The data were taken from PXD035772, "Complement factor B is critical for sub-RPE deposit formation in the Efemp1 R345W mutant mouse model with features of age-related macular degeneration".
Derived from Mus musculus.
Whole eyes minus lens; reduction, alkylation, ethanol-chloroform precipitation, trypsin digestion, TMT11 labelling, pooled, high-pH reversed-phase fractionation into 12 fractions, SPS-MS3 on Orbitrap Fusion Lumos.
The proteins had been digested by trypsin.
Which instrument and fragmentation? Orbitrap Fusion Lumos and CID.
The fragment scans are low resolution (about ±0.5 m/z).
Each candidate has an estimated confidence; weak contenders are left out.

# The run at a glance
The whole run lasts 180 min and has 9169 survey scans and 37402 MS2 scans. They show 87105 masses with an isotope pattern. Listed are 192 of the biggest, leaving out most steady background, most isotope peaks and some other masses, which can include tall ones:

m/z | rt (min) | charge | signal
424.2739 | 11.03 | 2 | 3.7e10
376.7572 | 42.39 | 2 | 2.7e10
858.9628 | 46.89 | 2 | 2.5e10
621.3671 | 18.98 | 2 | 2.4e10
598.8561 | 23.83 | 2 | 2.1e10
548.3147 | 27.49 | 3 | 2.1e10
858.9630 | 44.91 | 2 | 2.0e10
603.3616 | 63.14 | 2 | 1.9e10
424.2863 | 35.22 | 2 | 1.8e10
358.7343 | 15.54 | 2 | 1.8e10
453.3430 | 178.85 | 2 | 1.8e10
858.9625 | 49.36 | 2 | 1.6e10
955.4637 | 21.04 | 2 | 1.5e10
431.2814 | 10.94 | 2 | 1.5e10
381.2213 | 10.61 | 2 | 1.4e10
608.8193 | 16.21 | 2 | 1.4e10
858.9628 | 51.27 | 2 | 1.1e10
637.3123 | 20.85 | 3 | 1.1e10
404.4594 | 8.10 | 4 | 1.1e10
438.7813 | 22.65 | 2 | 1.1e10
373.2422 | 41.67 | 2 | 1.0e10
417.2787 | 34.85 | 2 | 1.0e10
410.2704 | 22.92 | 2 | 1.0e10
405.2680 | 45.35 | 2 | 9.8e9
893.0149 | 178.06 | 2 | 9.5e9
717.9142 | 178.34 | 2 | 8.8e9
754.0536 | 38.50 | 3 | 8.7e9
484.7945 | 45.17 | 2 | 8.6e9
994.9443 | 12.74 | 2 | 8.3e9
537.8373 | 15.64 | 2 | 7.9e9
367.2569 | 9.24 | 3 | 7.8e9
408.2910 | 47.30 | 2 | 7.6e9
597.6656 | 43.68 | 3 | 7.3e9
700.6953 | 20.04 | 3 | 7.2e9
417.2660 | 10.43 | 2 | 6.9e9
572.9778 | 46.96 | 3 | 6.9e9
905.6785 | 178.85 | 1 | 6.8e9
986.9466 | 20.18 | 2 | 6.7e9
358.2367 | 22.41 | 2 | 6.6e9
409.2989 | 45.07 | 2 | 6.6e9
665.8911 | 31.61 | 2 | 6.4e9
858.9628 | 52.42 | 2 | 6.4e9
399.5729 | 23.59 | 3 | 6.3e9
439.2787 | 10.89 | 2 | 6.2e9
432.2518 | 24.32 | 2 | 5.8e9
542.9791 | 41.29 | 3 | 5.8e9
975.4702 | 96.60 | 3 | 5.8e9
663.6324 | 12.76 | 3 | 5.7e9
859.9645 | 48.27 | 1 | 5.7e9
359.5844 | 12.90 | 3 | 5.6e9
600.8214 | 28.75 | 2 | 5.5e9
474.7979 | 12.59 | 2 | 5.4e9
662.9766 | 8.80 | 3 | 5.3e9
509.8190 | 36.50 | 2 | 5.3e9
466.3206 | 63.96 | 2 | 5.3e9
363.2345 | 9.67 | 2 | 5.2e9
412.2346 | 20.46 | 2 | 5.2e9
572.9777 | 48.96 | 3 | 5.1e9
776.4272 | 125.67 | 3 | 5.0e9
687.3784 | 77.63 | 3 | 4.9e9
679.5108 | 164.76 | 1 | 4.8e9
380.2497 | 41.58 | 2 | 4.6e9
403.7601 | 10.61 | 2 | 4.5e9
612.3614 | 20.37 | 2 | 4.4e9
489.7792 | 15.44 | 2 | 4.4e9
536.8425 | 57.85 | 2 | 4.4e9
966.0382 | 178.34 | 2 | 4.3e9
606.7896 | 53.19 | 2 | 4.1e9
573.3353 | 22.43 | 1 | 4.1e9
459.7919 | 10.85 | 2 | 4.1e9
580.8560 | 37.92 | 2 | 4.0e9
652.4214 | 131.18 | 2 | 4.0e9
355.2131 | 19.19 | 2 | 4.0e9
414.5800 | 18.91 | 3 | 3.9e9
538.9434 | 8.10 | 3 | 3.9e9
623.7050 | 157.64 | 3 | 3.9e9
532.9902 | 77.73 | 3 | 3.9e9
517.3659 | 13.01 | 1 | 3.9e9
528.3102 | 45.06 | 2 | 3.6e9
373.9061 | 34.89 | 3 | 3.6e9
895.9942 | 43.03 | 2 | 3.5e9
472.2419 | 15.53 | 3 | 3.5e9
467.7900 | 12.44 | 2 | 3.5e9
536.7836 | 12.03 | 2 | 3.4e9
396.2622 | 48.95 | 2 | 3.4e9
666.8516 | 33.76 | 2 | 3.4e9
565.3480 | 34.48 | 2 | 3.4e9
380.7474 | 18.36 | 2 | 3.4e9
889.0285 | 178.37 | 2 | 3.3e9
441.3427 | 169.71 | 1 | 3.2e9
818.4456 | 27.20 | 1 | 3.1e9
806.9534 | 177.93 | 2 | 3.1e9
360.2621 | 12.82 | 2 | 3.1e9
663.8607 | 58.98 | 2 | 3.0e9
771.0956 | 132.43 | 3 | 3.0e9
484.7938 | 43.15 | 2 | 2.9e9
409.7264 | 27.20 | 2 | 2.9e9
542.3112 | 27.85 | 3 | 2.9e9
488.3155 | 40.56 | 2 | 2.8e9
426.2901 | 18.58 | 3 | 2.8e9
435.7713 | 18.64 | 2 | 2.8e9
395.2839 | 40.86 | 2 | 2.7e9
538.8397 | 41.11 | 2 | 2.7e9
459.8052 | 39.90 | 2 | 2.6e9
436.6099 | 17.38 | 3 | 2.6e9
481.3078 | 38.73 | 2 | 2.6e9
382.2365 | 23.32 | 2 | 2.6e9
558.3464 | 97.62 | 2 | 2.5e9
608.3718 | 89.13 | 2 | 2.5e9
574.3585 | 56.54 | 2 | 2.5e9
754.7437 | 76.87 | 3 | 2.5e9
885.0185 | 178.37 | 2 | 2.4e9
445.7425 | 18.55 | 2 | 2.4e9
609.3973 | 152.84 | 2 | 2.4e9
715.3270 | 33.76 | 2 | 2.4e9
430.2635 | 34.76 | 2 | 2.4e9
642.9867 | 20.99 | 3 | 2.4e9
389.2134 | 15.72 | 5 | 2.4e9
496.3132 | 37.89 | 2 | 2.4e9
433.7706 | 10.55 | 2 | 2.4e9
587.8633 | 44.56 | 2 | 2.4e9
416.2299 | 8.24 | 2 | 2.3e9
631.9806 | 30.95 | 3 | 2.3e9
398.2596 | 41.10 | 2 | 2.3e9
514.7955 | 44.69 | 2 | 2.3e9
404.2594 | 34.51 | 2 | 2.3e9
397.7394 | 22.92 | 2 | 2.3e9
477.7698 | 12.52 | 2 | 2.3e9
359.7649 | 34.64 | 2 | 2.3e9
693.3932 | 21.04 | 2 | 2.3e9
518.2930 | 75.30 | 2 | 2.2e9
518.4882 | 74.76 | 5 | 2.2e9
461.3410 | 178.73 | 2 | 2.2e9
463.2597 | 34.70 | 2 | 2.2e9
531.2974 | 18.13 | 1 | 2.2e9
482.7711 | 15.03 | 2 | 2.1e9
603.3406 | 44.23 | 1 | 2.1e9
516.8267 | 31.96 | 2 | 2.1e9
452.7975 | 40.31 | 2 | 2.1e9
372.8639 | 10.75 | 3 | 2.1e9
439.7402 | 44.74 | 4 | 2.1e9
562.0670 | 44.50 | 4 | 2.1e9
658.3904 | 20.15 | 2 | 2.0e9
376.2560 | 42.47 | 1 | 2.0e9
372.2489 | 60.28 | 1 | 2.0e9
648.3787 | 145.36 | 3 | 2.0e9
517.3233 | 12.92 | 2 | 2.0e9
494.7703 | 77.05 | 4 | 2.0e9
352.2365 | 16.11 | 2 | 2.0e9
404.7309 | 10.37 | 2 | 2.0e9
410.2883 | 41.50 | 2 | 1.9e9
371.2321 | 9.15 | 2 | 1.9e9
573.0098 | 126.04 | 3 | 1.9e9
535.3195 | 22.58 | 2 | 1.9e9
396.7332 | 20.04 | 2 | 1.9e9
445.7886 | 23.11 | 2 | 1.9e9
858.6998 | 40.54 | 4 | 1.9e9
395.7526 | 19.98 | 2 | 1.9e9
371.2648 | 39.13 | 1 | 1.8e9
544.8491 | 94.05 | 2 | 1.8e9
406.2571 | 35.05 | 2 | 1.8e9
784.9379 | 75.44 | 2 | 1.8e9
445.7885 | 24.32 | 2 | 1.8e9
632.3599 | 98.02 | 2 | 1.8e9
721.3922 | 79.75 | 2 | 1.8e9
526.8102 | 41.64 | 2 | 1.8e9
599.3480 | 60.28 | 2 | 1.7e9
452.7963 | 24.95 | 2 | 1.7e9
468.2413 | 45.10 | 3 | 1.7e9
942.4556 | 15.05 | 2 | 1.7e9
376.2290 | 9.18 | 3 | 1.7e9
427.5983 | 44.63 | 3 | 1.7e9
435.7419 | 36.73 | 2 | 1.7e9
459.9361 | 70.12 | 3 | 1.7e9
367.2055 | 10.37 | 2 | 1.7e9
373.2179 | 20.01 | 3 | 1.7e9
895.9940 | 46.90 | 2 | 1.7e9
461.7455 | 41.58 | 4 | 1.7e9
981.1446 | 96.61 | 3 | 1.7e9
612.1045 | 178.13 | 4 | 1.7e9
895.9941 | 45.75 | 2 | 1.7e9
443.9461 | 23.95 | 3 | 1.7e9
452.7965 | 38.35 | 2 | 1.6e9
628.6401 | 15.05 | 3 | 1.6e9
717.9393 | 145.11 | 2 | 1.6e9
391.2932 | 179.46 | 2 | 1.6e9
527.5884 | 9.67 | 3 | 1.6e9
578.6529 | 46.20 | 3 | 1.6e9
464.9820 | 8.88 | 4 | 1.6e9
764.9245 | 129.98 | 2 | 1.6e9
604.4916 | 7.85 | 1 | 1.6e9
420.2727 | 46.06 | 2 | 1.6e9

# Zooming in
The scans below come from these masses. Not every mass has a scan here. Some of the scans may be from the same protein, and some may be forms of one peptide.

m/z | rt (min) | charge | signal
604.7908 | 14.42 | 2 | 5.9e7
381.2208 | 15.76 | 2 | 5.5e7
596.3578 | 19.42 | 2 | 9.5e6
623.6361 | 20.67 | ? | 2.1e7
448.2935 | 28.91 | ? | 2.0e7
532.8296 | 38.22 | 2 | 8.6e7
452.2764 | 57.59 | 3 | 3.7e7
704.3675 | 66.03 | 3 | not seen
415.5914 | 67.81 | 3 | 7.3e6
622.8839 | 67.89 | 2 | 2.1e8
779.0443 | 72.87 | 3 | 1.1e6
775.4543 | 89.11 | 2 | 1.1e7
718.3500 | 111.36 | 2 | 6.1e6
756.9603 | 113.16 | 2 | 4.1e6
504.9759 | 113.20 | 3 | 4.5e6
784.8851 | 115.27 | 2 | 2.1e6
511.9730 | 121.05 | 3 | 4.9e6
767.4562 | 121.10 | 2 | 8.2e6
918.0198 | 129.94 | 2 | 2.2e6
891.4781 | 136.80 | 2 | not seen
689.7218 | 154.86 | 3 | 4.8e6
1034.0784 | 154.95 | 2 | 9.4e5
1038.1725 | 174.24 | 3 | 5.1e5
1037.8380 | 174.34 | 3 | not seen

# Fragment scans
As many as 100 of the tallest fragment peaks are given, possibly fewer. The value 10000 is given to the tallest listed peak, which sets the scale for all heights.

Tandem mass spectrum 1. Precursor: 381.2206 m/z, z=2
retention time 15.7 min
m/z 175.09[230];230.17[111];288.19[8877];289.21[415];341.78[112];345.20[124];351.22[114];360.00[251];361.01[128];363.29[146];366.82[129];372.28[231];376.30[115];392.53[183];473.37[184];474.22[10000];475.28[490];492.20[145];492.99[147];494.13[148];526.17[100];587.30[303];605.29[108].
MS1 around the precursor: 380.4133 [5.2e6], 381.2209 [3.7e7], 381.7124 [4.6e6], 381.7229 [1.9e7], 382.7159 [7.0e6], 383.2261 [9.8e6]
Peak assignments: nothing assigned
Proposed peptides: not identified

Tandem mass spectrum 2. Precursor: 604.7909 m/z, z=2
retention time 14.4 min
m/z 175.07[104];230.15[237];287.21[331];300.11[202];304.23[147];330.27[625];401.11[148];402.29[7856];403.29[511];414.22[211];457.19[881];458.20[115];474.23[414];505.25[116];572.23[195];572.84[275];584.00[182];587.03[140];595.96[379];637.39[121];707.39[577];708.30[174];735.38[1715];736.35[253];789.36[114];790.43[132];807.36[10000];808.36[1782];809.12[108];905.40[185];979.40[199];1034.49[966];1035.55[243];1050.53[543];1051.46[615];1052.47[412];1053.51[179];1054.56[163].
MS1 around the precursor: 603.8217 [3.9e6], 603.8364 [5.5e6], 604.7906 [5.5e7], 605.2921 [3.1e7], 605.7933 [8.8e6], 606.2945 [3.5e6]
Peak assignments: 474.23 (y_4), 807.36 (y_7), 287.21 (b_1), 402.29 (b_2), 735.38 (b_5), 1034.49 (b_8), 457.19 (y_4-NH3), 707.39 (a_5), 595.96 (p-H2O(2+)), 403.29 (b_2 M+1), 458.20 (y_4-NH3 M+1), 736.35 (b_5 M+1), 808.36 (y_7 M+1), 1035.55 (b_8 M+1)
Proposed peptides:
* [TMT6plex]-GDP[Oxidation]GYP[Oxidation]GER 75%
* something unlisted 25%

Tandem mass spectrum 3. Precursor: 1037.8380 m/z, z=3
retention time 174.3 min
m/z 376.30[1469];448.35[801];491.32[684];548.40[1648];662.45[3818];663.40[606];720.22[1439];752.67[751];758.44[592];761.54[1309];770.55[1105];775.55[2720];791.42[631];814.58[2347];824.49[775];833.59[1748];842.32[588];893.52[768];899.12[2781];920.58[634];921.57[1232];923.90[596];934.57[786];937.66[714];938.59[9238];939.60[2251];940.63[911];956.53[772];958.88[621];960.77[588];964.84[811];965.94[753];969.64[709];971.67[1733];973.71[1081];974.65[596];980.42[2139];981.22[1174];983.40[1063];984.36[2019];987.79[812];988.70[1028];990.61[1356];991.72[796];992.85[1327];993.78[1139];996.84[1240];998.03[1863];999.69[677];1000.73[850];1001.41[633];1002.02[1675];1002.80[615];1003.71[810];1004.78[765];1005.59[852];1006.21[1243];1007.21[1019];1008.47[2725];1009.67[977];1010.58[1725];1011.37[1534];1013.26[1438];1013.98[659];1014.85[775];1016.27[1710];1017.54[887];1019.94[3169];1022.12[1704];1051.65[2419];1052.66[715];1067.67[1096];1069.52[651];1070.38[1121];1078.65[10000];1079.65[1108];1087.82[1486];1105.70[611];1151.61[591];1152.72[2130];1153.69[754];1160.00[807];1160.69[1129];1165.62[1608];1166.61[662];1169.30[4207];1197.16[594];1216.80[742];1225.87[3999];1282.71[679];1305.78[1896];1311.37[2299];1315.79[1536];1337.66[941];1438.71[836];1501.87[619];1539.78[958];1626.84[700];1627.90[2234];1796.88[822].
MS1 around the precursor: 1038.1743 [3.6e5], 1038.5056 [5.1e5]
Peak assignments: 376.30 (y_1), 491.32 (y_2), 548.40 (y_3), 662.45 (y_4), 775.55 (y_5), 938.59 (y_6), 1051.65 (y_7), 1152.72 (y_8), 1315.79 (y_9), 791.42 (b_5), 1165.62 (b_8), 1337.66 (b_10), 1438.71 (b_11), 1539.78 (b_12), 770.55 (b_12(2+)), 1626.84 (b_13), 1796.88 (b_15), 899.12 (b_15(2+)), 980.42 (b_16(2+)), 1169.30 (b_19(2+)), 1225.87 (b_20(2+)), 1282.71 (b_21(2+)), 1311.37 (b_22(2+)), 758.44 (y_5-NH3), 921.57 (y_6-NH3), 761.54 (b_12-H2O(2+)), 833.59 (b_14-H2O(2+)), 971.67 (b_16-H2O(2+)), 1216.80 (b_20-H2O(2+)), 1022.12 (b_17-H2O(2+) or y_17-H2O(2+)), 1078.65 (b_18-H2O(2+) or y_18-H2O(2+)), 1087.82 (y_18(2+) or b_18(2+)), 663.40 (y_4 M+1), 939.60 (y_6 M+1), 1052.66 (y_7 M+1), 1153.69 (y_8 M+1), 1166.61 (b_8 M+1)
Proposed peptides:
* [TMT6plex]-DC[Carbamidomethyl]SQAM[Oxidation]LNGDTTSGLYTIYINGDK[TMT6plex] 99%

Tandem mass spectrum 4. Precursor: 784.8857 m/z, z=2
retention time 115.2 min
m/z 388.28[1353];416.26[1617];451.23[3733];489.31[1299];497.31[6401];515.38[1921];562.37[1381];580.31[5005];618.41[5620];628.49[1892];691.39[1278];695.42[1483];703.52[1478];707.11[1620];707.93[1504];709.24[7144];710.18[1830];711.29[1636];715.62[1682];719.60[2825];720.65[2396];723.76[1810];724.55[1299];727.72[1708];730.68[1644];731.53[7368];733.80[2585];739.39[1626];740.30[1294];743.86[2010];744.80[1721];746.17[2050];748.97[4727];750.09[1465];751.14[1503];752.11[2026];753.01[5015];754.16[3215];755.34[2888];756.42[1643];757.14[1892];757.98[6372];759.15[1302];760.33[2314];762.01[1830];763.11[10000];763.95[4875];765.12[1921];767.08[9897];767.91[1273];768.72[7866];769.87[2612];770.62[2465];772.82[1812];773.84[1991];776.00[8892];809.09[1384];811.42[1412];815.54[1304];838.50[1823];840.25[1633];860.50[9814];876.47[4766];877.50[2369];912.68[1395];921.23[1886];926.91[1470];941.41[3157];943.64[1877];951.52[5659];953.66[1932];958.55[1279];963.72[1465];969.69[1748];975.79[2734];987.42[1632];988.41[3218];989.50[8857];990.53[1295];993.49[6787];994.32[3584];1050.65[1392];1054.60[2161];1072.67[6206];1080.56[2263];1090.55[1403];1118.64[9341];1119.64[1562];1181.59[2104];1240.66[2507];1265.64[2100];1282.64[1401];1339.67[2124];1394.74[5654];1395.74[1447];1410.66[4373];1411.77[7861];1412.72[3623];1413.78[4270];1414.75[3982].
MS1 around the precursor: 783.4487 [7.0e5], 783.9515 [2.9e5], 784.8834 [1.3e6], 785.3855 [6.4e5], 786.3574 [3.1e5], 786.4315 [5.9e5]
Peak assignments: 451.23 (y_3), 580.31 (y_4), 709.24 (y_5), 838.50 (y_6), 951.52 (y_7), 1080.56 (y_8), 1181.59 (y_9), 1282.64 (y_10), 388.28 (b_2), 489.31 (b_3), 618.41 (b_4), 731.53 (b_5), 860.50 (b_6), 989.50 (b_7), 1118.64 (b_8), 1265.64 (b_9), 1394.74 (b_10), 562.37 (y_4-H2O), 691.39 (y_5-H2O), 776.00 (p-H2O(2+)), 710.18 (y_5 M+1), 990.53 (b_7 M+1), 1119.64 (b_8 M+1), 1395.74 (b_10 M+1)
Proposed peptides:
* [TMT6plex]-GTTELEEEFER 99%

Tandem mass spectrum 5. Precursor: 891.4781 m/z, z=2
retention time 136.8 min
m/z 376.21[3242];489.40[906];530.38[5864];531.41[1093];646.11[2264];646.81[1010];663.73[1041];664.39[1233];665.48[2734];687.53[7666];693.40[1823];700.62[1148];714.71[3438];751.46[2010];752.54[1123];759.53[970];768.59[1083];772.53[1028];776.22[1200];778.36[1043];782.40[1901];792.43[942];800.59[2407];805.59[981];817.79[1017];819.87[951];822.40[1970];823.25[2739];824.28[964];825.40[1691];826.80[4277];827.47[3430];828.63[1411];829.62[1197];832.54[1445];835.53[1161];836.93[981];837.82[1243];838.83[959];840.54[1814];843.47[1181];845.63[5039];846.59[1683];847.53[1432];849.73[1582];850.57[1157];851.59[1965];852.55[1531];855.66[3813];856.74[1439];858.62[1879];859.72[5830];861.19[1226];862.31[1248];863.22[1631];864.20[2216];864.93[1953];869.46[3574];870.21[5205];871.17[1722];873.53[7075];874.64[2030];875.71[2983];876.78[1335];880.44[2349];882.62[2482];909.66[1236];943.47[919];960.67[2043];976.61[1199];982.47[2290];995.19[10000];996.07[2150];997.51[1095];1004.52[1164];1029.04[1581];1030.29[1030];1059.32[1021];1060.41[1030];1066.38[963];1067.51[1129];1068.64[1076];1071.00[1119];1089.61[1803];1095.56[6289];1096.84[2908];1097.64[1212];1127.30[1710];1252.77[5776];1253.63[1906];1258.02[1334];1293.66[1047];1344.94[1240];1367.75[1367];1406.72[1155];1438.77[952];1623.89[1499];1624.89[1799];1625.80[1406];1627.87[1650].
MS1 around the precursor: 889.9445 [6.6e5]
Peak assignments: 376.21 (y_1), 489.40 (y_2), 687.53 (y_4), 800.59 (y_5), 960.67 (y_6), 1089.61 (y_7), 1252.77 (y_8), 1367.75 (y_9), 1438.77 (y_10), 530.38 (b_3), 693.40 (b_4), 822.40 (b_5), 982.47 (b_6), 1095.56 (b_7), 1293.66 (b_9), 1406.72 (b_10), 665.48 (a_4), 882.62 (p-H2O(2+)), 531.41 (b_3 M+1), 1253.63 (y_8 M+1)
Proposed peptides:
* [TMT6plex]-NADYEC[Carbamidomethyl]LPTLK[TMT6plex] 99%

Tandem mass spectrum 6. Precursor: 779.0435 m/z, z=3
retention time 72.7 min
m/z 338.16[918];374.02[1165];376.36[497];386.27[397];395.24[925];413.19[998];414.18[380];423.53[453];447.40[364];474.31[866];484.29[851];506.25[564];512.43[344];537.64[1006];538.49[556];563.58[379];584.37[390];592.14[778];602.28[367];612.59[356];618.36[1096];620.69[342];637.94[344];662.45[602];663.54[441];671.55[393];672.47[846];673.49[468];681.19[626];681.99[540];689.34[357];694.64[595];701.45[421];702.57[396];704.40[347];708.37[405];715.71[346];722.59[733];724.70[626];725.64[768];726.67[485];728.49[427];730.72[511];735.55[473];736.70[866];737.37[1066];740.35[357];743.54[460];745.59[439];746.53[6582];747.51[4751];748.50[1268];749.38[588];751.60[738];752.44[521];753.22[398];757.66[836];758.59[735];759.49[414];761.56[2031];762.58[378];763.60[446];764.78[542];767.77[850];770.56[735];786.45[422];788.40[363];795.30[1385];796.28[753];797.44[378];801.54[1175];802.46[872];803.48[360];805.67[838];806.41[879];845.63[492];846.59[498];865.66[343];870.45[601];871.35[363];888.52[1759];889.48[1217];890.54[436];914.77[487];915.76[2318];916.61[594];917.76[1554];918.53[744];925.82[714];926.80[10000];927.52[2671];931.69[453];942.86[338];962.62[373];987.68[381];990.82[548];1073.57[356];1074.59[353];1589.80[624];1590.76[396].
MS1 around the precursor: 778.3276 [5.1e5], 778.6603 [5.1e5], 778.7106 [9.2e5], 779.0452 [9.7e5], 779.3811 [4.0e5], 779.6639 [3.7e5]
Peak assignments: 376.36 (y_1), 447.40 (y_2), 746.53 (y_5), 374.02 (y_5(2+)), 845.63 (y_6), 767.77 (y_12(2+)), 672.47 (b_4), 801.54 (b_5), 888.52 (b_6), 1589.80 (b_12), 795.30 (b_12(2+)), 728.49 (y_5-H2O), 870.45 (b_6-H2O), 673.49 (b_4 M+1), 871.35 (b_6-H2O M+1), 889.48 (b_6 M+1), 1590.76 (b_12 M+1)
Proposed peptides:
* [TMT6plex]-DTPEESPC[Carbamidomethyl]Q[Deamidated]SEVPDSAK[TMT6plex] 30%
* [TMT6plex]-DTPEESPC[Carbamidomethyl]QSEVPDSAK[TMT6plex] via the M+1 peak 30%
* something unlisted 40%
The extra dalton could be deamidation or an isotope peak.

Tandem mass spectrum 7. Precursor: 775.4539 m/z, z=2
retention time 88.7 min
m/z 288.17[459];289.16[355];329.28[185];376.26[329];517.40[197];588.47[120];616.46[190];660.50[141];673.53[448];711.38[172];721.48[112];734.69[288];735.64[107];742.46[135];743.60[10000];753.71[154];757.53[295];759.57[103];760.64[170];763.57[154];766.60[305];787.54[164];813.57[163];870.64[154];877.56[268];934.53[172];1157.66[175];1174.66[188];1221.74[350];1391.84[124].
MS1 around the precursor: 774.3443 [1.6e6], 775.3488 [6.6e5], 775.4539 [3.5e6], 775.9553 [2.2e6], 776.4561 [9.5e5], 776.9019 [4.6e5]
Peak assignments: 376.26 (y_1), 673.53 (y_4), 1221.74 (y_9), 329.28 (b_1), 517.40 (b_3), 616.46 (b_4), 877.56 (b_6), 1174.66 (b_9), 766.60 (p-H2O(2+))
Proposed peptides:
* [TMT6plex]-VSTVM[Oxidation]NPSIK[TMT6plex] 90%

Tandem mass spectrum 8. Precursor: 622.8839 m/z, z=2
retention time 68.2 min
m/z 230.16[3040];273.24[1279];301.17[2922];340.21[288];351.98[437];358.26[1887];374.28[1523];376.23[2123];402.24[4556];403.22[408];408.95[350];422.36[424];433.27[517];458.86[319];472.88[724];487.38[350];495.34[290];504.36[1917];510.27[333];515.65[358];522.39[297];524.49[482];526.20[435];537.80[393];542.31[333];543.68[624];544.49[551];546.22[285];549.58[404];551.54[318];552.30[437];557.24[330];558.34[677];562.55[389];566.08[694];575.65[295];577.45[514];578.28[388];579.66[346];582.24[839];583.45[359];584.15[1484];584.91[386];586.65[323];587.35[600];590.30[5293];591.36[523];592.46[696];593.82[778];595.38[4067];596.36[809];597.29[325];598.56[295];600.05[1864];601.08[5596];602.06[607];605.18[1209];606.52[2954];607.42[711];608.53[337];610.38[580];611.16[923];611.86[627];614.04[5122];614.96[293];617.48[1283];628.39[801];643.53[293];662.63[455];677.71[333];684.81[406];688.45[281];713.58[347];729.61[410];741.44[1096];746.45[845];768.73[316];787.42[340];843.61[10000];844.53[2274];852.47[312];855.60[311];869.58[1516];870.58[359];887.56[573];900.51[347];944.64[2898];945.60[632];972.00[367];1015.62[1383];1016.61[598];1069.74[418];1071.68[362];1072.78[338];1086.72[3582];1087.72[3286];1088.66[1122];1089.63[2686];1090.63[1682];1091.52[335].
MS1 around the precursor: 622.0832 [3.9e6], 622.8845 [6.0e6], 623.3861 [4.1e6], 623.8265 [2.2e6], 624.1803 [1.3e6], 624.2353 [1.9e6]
Peak assignments: 376.23 (y_1), 504.36 (y_2), 617.48 (y_3), 746.45 (y_4), 843.61 (y_5), 944.64 (y_6), 301.17 (b_1), 402.24 (b_2), 628.39 (b_4), 741.44 (b_5), 869.58 (b_6), 358.26 (y_1-H2O), 487.38 (y_2-NH3), 610.38 (b_4-H2O), 852.47 (b_6-NH3), 273.24 (a_1), 374.28 (a_2), 614.04 (p-H2O(2+)), 403.22 (b_2 M+1), 844.53 (y_5 M+1), 870.58 (b_6 M+1), 945.60 (y_6 M+1)
Proposed peptides:
* [TMT6plex]-ATPEIQK[TMT6plex] 99%

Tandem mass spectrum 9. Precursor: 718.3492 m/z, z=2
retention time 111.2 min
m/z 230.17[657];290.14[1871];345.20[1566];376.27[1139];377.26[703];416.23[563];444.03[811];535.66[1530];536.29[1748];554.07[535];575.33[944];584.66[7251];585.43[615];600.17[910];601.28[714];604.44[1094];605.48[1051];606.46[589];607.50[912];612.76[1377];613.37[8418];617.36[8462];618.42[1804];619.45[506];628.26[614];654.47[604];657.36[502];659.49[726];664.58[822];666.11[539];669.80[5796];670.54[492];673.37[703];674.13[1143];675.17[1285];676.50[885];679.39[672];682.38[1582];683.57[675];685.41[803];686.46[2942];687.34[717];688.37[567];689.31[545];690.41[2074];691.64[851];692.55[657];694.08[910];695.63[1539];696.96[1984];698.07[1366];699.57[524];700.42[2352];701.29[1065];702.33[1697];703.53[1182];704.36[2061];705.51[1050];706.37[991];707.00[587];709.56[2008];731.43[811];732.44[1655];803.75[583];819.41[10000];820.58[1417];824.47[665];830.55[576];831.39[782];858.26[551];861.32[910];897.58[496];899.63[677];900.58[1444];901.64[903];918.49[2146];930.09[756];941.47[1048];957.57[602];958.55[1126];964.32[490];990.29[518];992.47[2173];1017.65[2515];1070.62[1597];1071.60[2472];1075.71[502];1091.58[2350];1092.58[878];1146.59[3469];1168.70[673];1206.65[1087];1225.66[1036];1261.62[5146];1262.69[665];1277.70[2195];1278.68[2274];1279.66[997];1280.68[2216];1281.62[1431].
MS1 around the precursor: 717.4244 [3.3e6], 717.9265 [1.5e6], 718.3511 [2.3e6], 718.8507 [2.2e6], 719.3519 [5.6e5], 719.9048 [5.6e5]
Peak assignments: 290.14 (y_2), 617.36 (y_5), 732.44 (y_6), 861.32 (y_7), 992.47 (y_8), 1091.58 (y_9), 345.20 (b_1), 575.33 (b_3), 704.36 (b_4), 819.41 (b_5), 918.49 (b_6), 1017.65 (b_7), 1146.59 (b_8), 1261.62 (b_9), 686.46 (b_4-H2O), 416.23 (a_2), 709.56 (p-H2O(2+)), 618.42 (y_5 M+1), 705.51 (b_4 M+1), 820.58 (b_5 M+1), 1092.58 (y_9 M+1), 1262.69 (b_9 M+1)
Proposed peptides:
* [TMT6plex]-DVMEDVVEDR 99%

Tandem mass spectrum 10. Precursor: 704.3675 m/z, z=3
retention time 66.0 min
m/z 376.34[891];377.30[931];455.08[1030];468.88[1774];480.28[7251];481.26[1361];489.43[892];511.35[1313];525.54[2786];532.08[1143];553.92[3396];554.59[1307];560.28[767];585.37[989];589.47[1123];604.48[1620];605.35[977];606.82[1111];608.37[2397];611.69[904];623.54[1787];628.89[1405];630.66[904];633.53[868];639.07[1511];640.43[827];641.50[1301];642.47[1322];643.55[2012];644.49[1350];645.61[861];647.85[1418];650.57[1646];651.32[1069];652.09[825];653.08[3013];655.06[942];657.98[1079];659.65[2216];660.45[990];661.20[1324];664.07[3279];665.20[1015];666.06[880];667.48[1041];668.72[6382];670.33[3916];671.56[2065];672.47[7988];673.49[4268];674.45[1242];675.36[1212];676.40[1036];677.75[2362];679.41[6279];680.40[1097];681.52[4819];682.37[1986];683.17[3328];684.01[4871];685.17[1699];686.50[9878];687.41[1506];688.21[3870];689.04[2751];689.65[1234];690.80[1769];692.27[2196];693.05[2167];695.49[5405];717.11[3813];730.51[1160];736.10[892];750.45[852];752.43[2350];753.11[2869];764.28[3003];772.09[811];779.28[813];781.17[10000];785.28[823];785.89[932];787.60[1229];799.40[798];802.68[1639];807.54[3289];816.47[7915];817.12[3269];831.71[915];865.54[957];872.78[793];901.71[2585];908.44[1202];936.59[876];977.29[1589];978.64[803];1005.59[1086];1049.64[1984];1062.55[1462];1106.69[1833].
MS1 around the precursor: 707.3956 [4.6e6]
Peak assignments: nothing assigned
Proposed peptides: unassigned

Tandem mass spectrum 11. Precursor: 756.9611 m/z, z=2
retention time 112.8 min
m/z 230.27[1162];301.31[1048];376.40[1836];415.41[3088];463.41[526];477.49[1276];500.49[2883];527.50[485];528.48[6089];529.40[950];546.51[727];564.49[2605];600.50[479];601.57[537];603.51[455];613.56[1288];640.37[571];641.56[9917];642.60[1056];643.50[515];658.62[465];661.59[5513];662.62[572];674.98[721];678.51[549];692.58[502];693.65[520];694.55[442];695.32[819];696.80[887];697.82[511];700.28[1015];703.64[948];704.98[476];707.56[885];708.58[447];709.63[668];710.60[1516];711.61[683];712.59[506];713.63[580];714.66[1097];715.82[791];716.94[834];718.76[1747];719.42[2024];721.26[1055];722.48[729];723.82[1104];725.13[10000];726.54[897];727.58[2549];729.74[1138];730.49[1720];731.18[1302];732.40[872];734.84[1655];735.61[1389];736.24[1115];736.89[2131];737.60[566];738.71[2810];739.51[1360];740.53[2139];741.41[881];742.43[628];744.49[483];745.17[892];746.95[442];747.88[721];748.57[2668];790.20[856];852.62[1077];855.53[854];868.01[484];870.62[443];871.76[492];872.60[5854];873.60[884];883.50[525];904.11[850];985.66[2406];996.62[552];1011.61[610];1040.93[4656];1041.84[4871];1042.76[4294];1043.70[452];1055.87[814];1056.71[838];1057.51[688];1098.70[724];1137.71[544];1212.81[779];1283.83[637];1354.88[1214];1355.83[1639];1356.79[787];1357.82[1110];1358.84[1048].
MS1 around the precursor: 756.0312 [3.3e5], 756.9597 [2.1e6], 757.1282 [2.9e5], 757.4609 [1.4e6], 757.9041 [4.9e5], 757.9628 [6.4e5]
Peak assignments: 376.40 (y_1), 477.49 (y_2), 564.49 (y_3), 661.59 (y_4), 872.60 (y_6), 985.66 (y_7), 1098.70 (y_8), 1212.81 (y_9), 301.31 (b_1), 415.41 (b_2), 528.48 (b_3), 641.56 (b_4), 852.62 (b_6), 1137.71 (b_9), 546.51 (y_3-H2O), 740.53 (y_5-H2O), 737.60 (b_5-H2O), 500.49 (a_3), 613.56 (a_4), 727.58 (a_5), 529.40 (b_3 M+1), 642.60 (b_4 M+1), 662.62 (y_4 M+1), 741.41 (y_5-H2O M+1), 873.60 (y_6 M+1)
Proposed peptides:
* [TMT6plex]-ANLLNPPSTK[TMT6plex] 99%

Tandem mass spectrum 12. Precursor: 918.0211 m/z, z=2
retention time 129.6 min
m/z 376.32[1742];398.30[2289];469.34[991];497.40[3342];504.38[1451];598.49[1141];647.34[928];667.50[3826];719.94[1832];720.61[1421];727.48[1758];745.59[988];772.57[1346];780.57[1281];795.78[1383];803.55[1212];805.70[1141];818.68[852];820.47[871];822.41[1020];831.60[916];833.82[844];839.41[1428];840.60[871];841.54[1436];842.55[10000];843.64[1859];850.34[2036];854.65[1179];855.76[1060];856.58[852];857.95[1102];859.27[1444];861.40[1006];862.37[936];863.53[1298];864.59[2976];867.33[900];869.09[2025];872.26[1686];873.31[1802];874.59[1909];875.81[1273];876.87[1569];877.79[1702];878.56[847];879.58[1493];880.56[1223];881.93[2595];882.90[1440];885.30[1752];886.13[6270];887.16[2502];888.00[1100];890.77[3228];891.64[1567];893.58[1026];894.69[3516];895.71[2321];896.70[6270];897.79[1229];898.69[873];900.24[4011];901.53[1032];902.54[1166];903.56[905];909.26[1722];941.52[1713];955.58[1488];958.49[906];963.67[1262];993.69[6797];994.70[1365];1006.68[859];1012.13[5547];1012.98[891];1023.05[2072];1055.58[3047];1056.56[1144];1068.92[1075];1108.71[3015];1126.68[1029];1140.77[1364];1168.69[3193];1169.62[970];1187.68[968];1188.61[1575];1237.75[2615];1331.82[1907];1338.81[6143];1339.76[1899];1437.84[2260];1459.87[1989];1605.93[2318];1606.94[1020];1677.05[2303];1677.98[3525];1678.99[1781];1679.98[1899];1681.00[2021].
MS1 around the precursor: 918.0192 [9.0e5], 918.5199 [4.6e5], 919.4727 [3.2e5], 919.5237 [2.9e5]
Peak assignments: 376.32 (y_1), 504.38 (y_2), 667.50 (y_3), 780.57 (y_4), 894.69 (y_5), 993.69 (y_6), 1108.71 (y_7), 1237.75 (y_8), 1338.81 (y_9), 1437.84 (y_10), 398.30 (b_2), 497.40 (b_3), 598.49 (b_4), 727.48 (b_5), 842.55 (b_6), 941.52 (b_7), 1055.58 (b_8), 1168.69 (b_9), 1331.82 (b_10), 1459.87 (b_11), 469.34 (a_3), 1140.77 (a_9), 909.26 (p-H2O(2+)), 843.64 (b_6 M+1), 895.71 (y_5 M+1), 994.70 (y_6 M+1), 1056.56 (b_8 M+1), 1169.62 (b_9 M+1), 1339.76 (y_9 M+1)
Proposed peptides:
* [TMT6plex]-PAVTEDVNIYQK[TMT6plex] 99%

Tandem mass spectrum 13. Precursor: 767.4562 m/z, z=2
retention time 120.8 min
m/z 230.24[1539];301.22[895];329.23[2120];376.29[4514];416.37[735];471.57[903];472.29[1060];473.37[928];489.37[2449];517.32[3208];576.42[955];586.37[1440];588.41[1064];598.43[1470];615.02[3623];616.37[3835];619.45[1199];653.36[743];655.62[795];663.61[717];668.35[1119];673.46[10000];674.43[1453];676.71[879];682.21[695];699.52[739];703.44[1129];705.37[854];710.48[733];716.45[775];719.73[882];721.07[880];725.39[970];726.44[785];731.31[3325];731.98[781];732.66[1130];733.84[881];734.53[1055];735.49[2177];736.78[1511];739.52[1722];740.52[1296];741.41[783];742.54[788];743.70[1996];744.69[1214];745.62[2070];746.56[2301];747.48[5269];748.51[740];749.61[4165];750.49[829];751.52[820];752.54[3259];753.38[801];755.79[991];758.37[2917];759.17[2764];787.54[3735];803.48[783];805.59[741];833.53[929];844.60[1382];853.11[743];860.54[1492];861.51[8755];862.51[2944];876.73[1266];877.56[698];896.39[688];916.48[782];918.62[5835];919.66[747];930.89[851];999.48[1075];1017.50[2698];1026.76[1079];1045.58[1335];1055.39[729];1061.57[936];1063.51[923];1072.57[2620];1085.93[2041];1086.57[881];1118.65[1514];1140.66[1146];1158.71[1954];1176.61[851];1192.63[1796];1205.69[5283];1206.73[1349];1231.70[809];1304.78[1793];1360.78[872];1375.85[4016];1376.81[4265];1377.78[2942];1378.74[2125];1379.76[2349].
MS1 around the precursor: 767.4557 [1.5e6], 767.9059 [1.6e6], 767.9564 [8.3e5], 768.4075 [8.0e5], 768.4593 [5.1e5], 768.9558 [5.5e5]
Compared with scan 7, this peptide measures about 16.00 Da lighter. Shared peaks include scan 7's b_1, b_3, b_4, y_1 and y_4. Moved by the same mass: scan 7's b_6 to 861.51, b_9 to 1158.71, y_9 to 1205.69.
Peak assignments: 376.29 (y_1), 576.42 (y_3), 673.46 (y_4), 787.54 (y_5), 918.62 (y_6), 1118.65 (y_8), 1205.69 (y_9), 329.23 (b_1), 416.37 (b_2), 517.32 (b_3), 616.37 (b_4), 747.48 (b_5), 861.51 (b_6), 1045.58 (b_8), 1158.71 (b_9), 598.43 (b_4-H2O), 1140.66 (b_9-H2O), 301.22 (a_1), 588.41 (a_4), 833.53 (a_6), 489.37 (y_2 or a_3), 1017.50 (y_7 or a_8), 758.37 (p-H2O(2+)), 674.43 (y_4 M+1), 748.51 (b_5 M+1), 862.51 (b_6 M+1), 919.66 (y_6 M+1), 1206.73 (y_9 M+1)
Proposed peptides:
* [TMT6plex]-VSTVMNPSIK[TMT6plex] 99%

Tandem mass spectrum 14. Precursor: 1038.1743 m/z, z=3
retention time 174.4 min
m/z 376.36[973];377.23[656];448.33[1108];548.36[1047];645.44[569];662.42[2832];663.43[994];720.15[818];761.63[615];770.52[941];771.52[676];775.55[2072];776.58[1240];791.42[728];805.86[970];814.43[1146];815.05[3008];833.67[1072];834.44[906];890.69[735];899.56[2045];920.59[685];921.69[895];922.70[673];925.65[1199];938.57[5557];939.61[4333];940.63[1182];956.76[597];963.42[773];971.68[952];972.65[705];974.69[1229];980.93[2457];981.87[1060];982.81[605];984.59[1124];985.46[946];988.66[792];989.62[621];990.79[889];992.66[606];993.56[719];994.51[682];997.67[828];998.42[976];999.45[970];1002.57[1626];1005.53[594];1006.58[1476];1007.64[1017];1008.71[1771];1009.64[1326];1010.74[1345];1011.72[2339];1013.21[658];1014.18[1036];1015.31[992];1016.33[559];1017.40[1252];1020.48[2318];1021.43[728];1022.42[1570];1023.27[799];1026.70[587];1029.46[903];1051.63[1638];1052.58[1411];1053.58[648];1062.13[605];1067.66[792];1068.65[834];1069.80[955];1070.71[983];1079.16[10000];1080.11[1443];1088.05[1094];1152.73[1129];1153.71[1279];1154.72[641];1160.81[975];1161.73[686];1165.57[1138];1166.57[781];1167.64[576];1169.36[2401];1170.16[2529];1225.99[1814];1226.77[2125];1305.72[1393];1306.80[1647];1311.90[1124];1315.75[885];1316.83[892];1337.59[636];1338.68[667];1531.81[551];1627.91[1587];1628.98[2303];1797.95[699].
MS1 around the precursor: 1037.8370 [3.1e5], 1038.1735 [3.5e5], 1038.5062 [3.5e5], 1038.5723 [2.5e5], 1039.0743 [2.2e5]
Relative to scan 3, this peptide measures about 1.01 Da heavier. Recurring here: that scan's b_5, b_15(2+), y_1, y_3, y_4, y_5, y_8 and y_9.
Peak assignments: 376.36 (y_1), 548.36 (y_3), 662.42 (y_4), 775.55 (y_5), 1152.73 (y_8), 1315.75 (y_9), 791.42 (b_5), 1338.68 (b_10), 1627.91 (b_13), 814.43 (b_13(2+)), 1797.95 (b_15), 899.56 (b_15(2+)), 980.93 (b_16(2+)), 1311.90 (b_22(2+)), 645.44 (y_4-NH3), 890.69 (b_15-H2O(2+)), 1160.81 (b_19-H2O(2+)), 938.57 (y_6 or b_6), 1051.63 (y_7 or b_7), 1079.16 (b_18-H2O(2+) or y_18-H2O(2+)), 1088.05 (b_18(2+) or y_18(2+)), 663.43 (y_4 M+1), 776.58 (y_5 M+1), 1316.83 (y_9 M+1)
Proposed peptides:
* [TMT6plex]-DC[Carbamidomethyl]SQAM[Oxidation]LN[Deamidated]GDTTSGLYTIYINGDK[TMT6plex] 80%
* something unlisted 20%

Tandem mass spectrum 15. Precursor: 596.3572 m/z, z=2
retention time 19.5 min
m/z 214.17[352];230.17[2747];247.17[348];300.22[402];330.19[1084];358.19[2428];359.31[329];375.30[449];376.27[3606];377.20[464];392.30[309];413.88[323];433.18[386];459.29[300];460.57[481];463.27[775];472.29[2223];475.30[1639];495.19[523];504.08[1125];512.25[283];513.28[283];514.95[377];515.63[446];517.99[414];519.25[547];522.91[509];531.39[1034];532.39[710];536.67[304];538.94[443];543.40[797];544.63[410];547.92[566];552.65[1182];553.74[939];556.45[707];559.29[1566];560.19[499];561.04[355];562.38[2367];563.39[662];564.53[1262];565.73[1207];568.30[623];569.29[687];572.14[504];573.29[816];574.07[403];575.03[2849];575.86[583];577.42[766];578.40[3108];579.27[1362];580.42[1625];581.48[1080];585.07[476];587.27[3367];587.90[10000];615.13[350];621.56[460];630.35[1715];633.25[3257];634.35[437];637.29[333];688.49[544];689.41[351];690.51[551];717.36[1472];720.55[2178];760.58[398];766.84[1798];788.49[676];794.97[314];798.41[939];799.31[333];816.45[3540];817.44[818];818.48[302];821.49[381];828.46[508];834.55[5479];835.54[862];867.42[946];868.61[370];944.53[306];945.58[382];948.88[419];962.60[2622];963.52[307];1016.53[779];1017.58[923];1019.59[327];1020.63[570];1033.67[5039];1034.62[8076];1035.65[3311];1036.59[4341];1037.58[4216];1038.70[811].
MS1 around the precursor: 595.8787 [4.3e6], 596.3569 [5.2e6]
Peak assignments: 376.27 (y_1), 475.30 (y_2), 562.38 (y_3), 633.25 (y_4), 720.55 (y_5), 834.55 (y_6), 358.19 (b_1), 472.29 (b_2), 559.29 (b_3), 630.35 (b_4), 717.36 (b_5), 816.45 (b_6), 798.41 (b_6-H2O), 330.19 (a_1), 531.39 (a_3), 788.49 (a_6), 587.27 (p-H2O(2+)), 377.20 (y_1 M+1), 560.19 (b_3 M+1), 563.39 (y_3 M+1), 634.35 (y_4 M+1), 799.31 (b_6-H2O M+1), 835.54 (y_6 M+1)
Proposed peptides:
* [TMT6plex]-QNSASVK[TMT6plex] 99%

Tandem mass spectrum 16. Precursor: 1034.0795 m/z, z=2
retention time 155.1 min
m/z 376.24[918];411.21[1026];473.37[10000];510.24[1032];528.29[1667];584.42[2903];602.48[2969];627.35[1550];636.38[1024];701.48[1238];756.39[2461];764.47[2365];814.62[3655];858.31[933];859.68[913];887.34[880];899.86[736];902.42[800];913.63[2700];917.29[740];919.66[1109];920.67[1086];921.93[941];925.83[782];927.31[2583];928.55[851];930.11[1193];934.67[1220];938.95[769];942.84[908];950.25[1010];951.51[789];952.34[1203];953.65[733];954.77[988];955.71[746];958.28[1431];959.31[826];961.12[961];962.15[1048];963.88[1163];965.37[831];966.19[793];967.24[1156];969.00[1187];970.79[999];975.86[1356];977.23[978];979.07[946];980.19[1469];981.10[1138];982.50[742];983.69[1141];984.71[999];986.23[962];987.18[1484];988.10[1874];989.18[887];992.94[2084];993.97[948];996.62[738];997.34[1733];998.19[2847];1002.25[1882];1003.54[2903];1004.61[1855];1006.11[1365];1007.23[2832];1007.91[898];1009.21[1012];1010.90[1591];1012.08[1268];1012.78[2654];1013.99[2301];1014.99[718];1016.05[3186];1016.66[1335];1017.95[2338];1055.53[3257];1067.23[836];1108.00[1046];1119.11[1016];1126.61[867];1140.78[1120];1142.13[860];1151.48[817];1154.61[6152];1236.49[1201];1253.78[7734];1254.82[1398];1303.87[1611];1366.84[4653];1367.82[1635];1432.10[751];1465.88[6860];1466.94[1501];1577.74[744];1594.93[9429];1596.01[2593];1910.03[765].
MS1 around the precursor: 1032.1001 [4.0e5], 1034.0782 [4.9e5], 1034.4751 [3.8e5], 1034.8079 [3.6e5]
Peak assignments: 376.24 (y_1), 602.48 (y_3), 701.48 (y_4), 814.62 (y_5), 913.63 (y_6), 1012.78 (y_7), 1140.78 (y_8), 1303.87 (y_9), 1432.10 (y_10), 636.38 (b_3), 764.47 (b_4), 1055.53 (b_6), 1154.61 (b_7), 1253.78 (b_8), 1366.84 (b_9), 1465.88 (b_10), 584.42 (y_3-H2O), 1577.74 (b_11-NH3), 1126.61 (a_7), 473.37 (y_2 or b_2), 1594.93 (y_11 or b_11), 1254.82 (b_8 M+1), 1367.82 (b_9 M+1), 1466.94 (b_10 M+1)
Proposed peptides:
* [TMT6plex]-DQYQYQVVLVEPK[TMT6plex] 99%

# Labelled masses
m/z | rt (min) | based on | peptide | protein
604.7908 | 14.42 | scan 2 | [TMT6plex]-GDP[Oxidation]GYP[Oxidation]GER (uncertain) | Col4a4, if the peptide is right
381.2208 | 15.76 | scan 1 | not assigned | -
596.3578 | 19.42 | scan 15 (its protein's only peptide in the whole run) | [TMT6plex]-QNSASVK[TMT6plex] | Ppp1r13b (rests on one peptide)
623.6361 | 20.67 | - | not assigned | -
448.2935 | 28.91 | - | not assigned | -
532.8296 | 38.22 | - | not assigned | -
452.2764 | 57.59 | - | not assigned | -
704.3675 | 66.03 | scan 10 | not assigned | -
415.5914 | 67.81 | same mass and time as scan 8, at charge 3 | [TMT6plex]-ATPEIQK[TMT6plex] | Cstdc5
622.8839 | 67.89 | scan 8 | [TMT6plex]-ATPEIQK[TMT6plex] | Cstdc5
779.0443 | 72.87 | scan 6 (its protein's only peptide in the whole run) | [TMT6plex]-DTPEESPC[Carbamidomethyl]Q[Deamidated]SEVPDSAK[TMT6plex] (only a guess) | Zfyve26, if the peptide is right (rests on one peptide)
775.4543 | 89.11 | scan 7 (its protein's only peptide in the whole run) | [TMT6plex]-VSTVM[Oxidation]NPSIK[TMT6plex] | Sval2 (rests on one peptide)
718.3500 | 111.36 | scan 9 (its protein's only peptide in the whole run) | [TMT6plex]-DVMEDVVEDR | Stxbp2 (rests on one peptide)
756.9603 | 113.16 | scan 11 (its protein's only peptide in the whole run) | [TMT6plex]-ANLLNPPSTK[TMT6plex] | Vac14 (rests on one peptide)
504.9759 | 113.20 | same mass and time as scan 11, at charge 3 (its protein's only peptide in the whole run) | [TMT6plex]-ANLLNPPSTK[TMT6plex] | Vac14 (rests on one peptide)
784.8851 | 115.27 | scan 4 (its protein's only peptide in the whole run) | [TMT6plex]-GTTELEEEFER | Aatk (rests on one peptide)
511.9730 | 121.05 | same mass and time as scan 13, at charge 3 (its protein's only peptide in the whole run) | [TMT6plex]-VSTVMNPSIK[TMT6plex] | Sval2 (rests on one peptide)
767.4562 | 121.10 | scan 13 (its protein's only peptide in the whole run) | [TMT6plex]-VSTVMNPSIK[TMT6plex] | Sval2 (rests on one peptide)
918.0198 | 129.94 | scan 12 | [TMT6plex]-PAVTEDVNIYQK[TMT6plex] | Casz1
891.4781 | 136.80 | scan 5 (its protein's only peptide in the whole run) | [TMT6plex]-NADYEC[Carbamidomethyl]LPTLK[TMT6plex] | Tmem154 (rests on one peptide)
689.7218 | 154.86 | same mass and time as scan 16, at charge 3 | [TMT6plex]-DQYQYQVVLVEPK[TMT6plex] | Cnp
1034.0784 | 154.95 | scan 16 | [TMT6plex]-DQYQYQVVLVEPK[TMT6plex] | Cnp
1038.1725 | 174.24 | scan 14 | [TMT6plex]-DC[Carbamidomethyl]SQAM[Oxidation]LN[Deamidated]GDTTSGLYTIYINGDK[TMT6plex] (uncertain) | Tnc, if the peptide is right
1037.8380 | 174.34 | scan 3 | [TMT6plex]-DC[Carbamidomethyl]SQAM[Oxidation]LNGDTTSGLYTIYINGDK[TMT6plex] | Tnc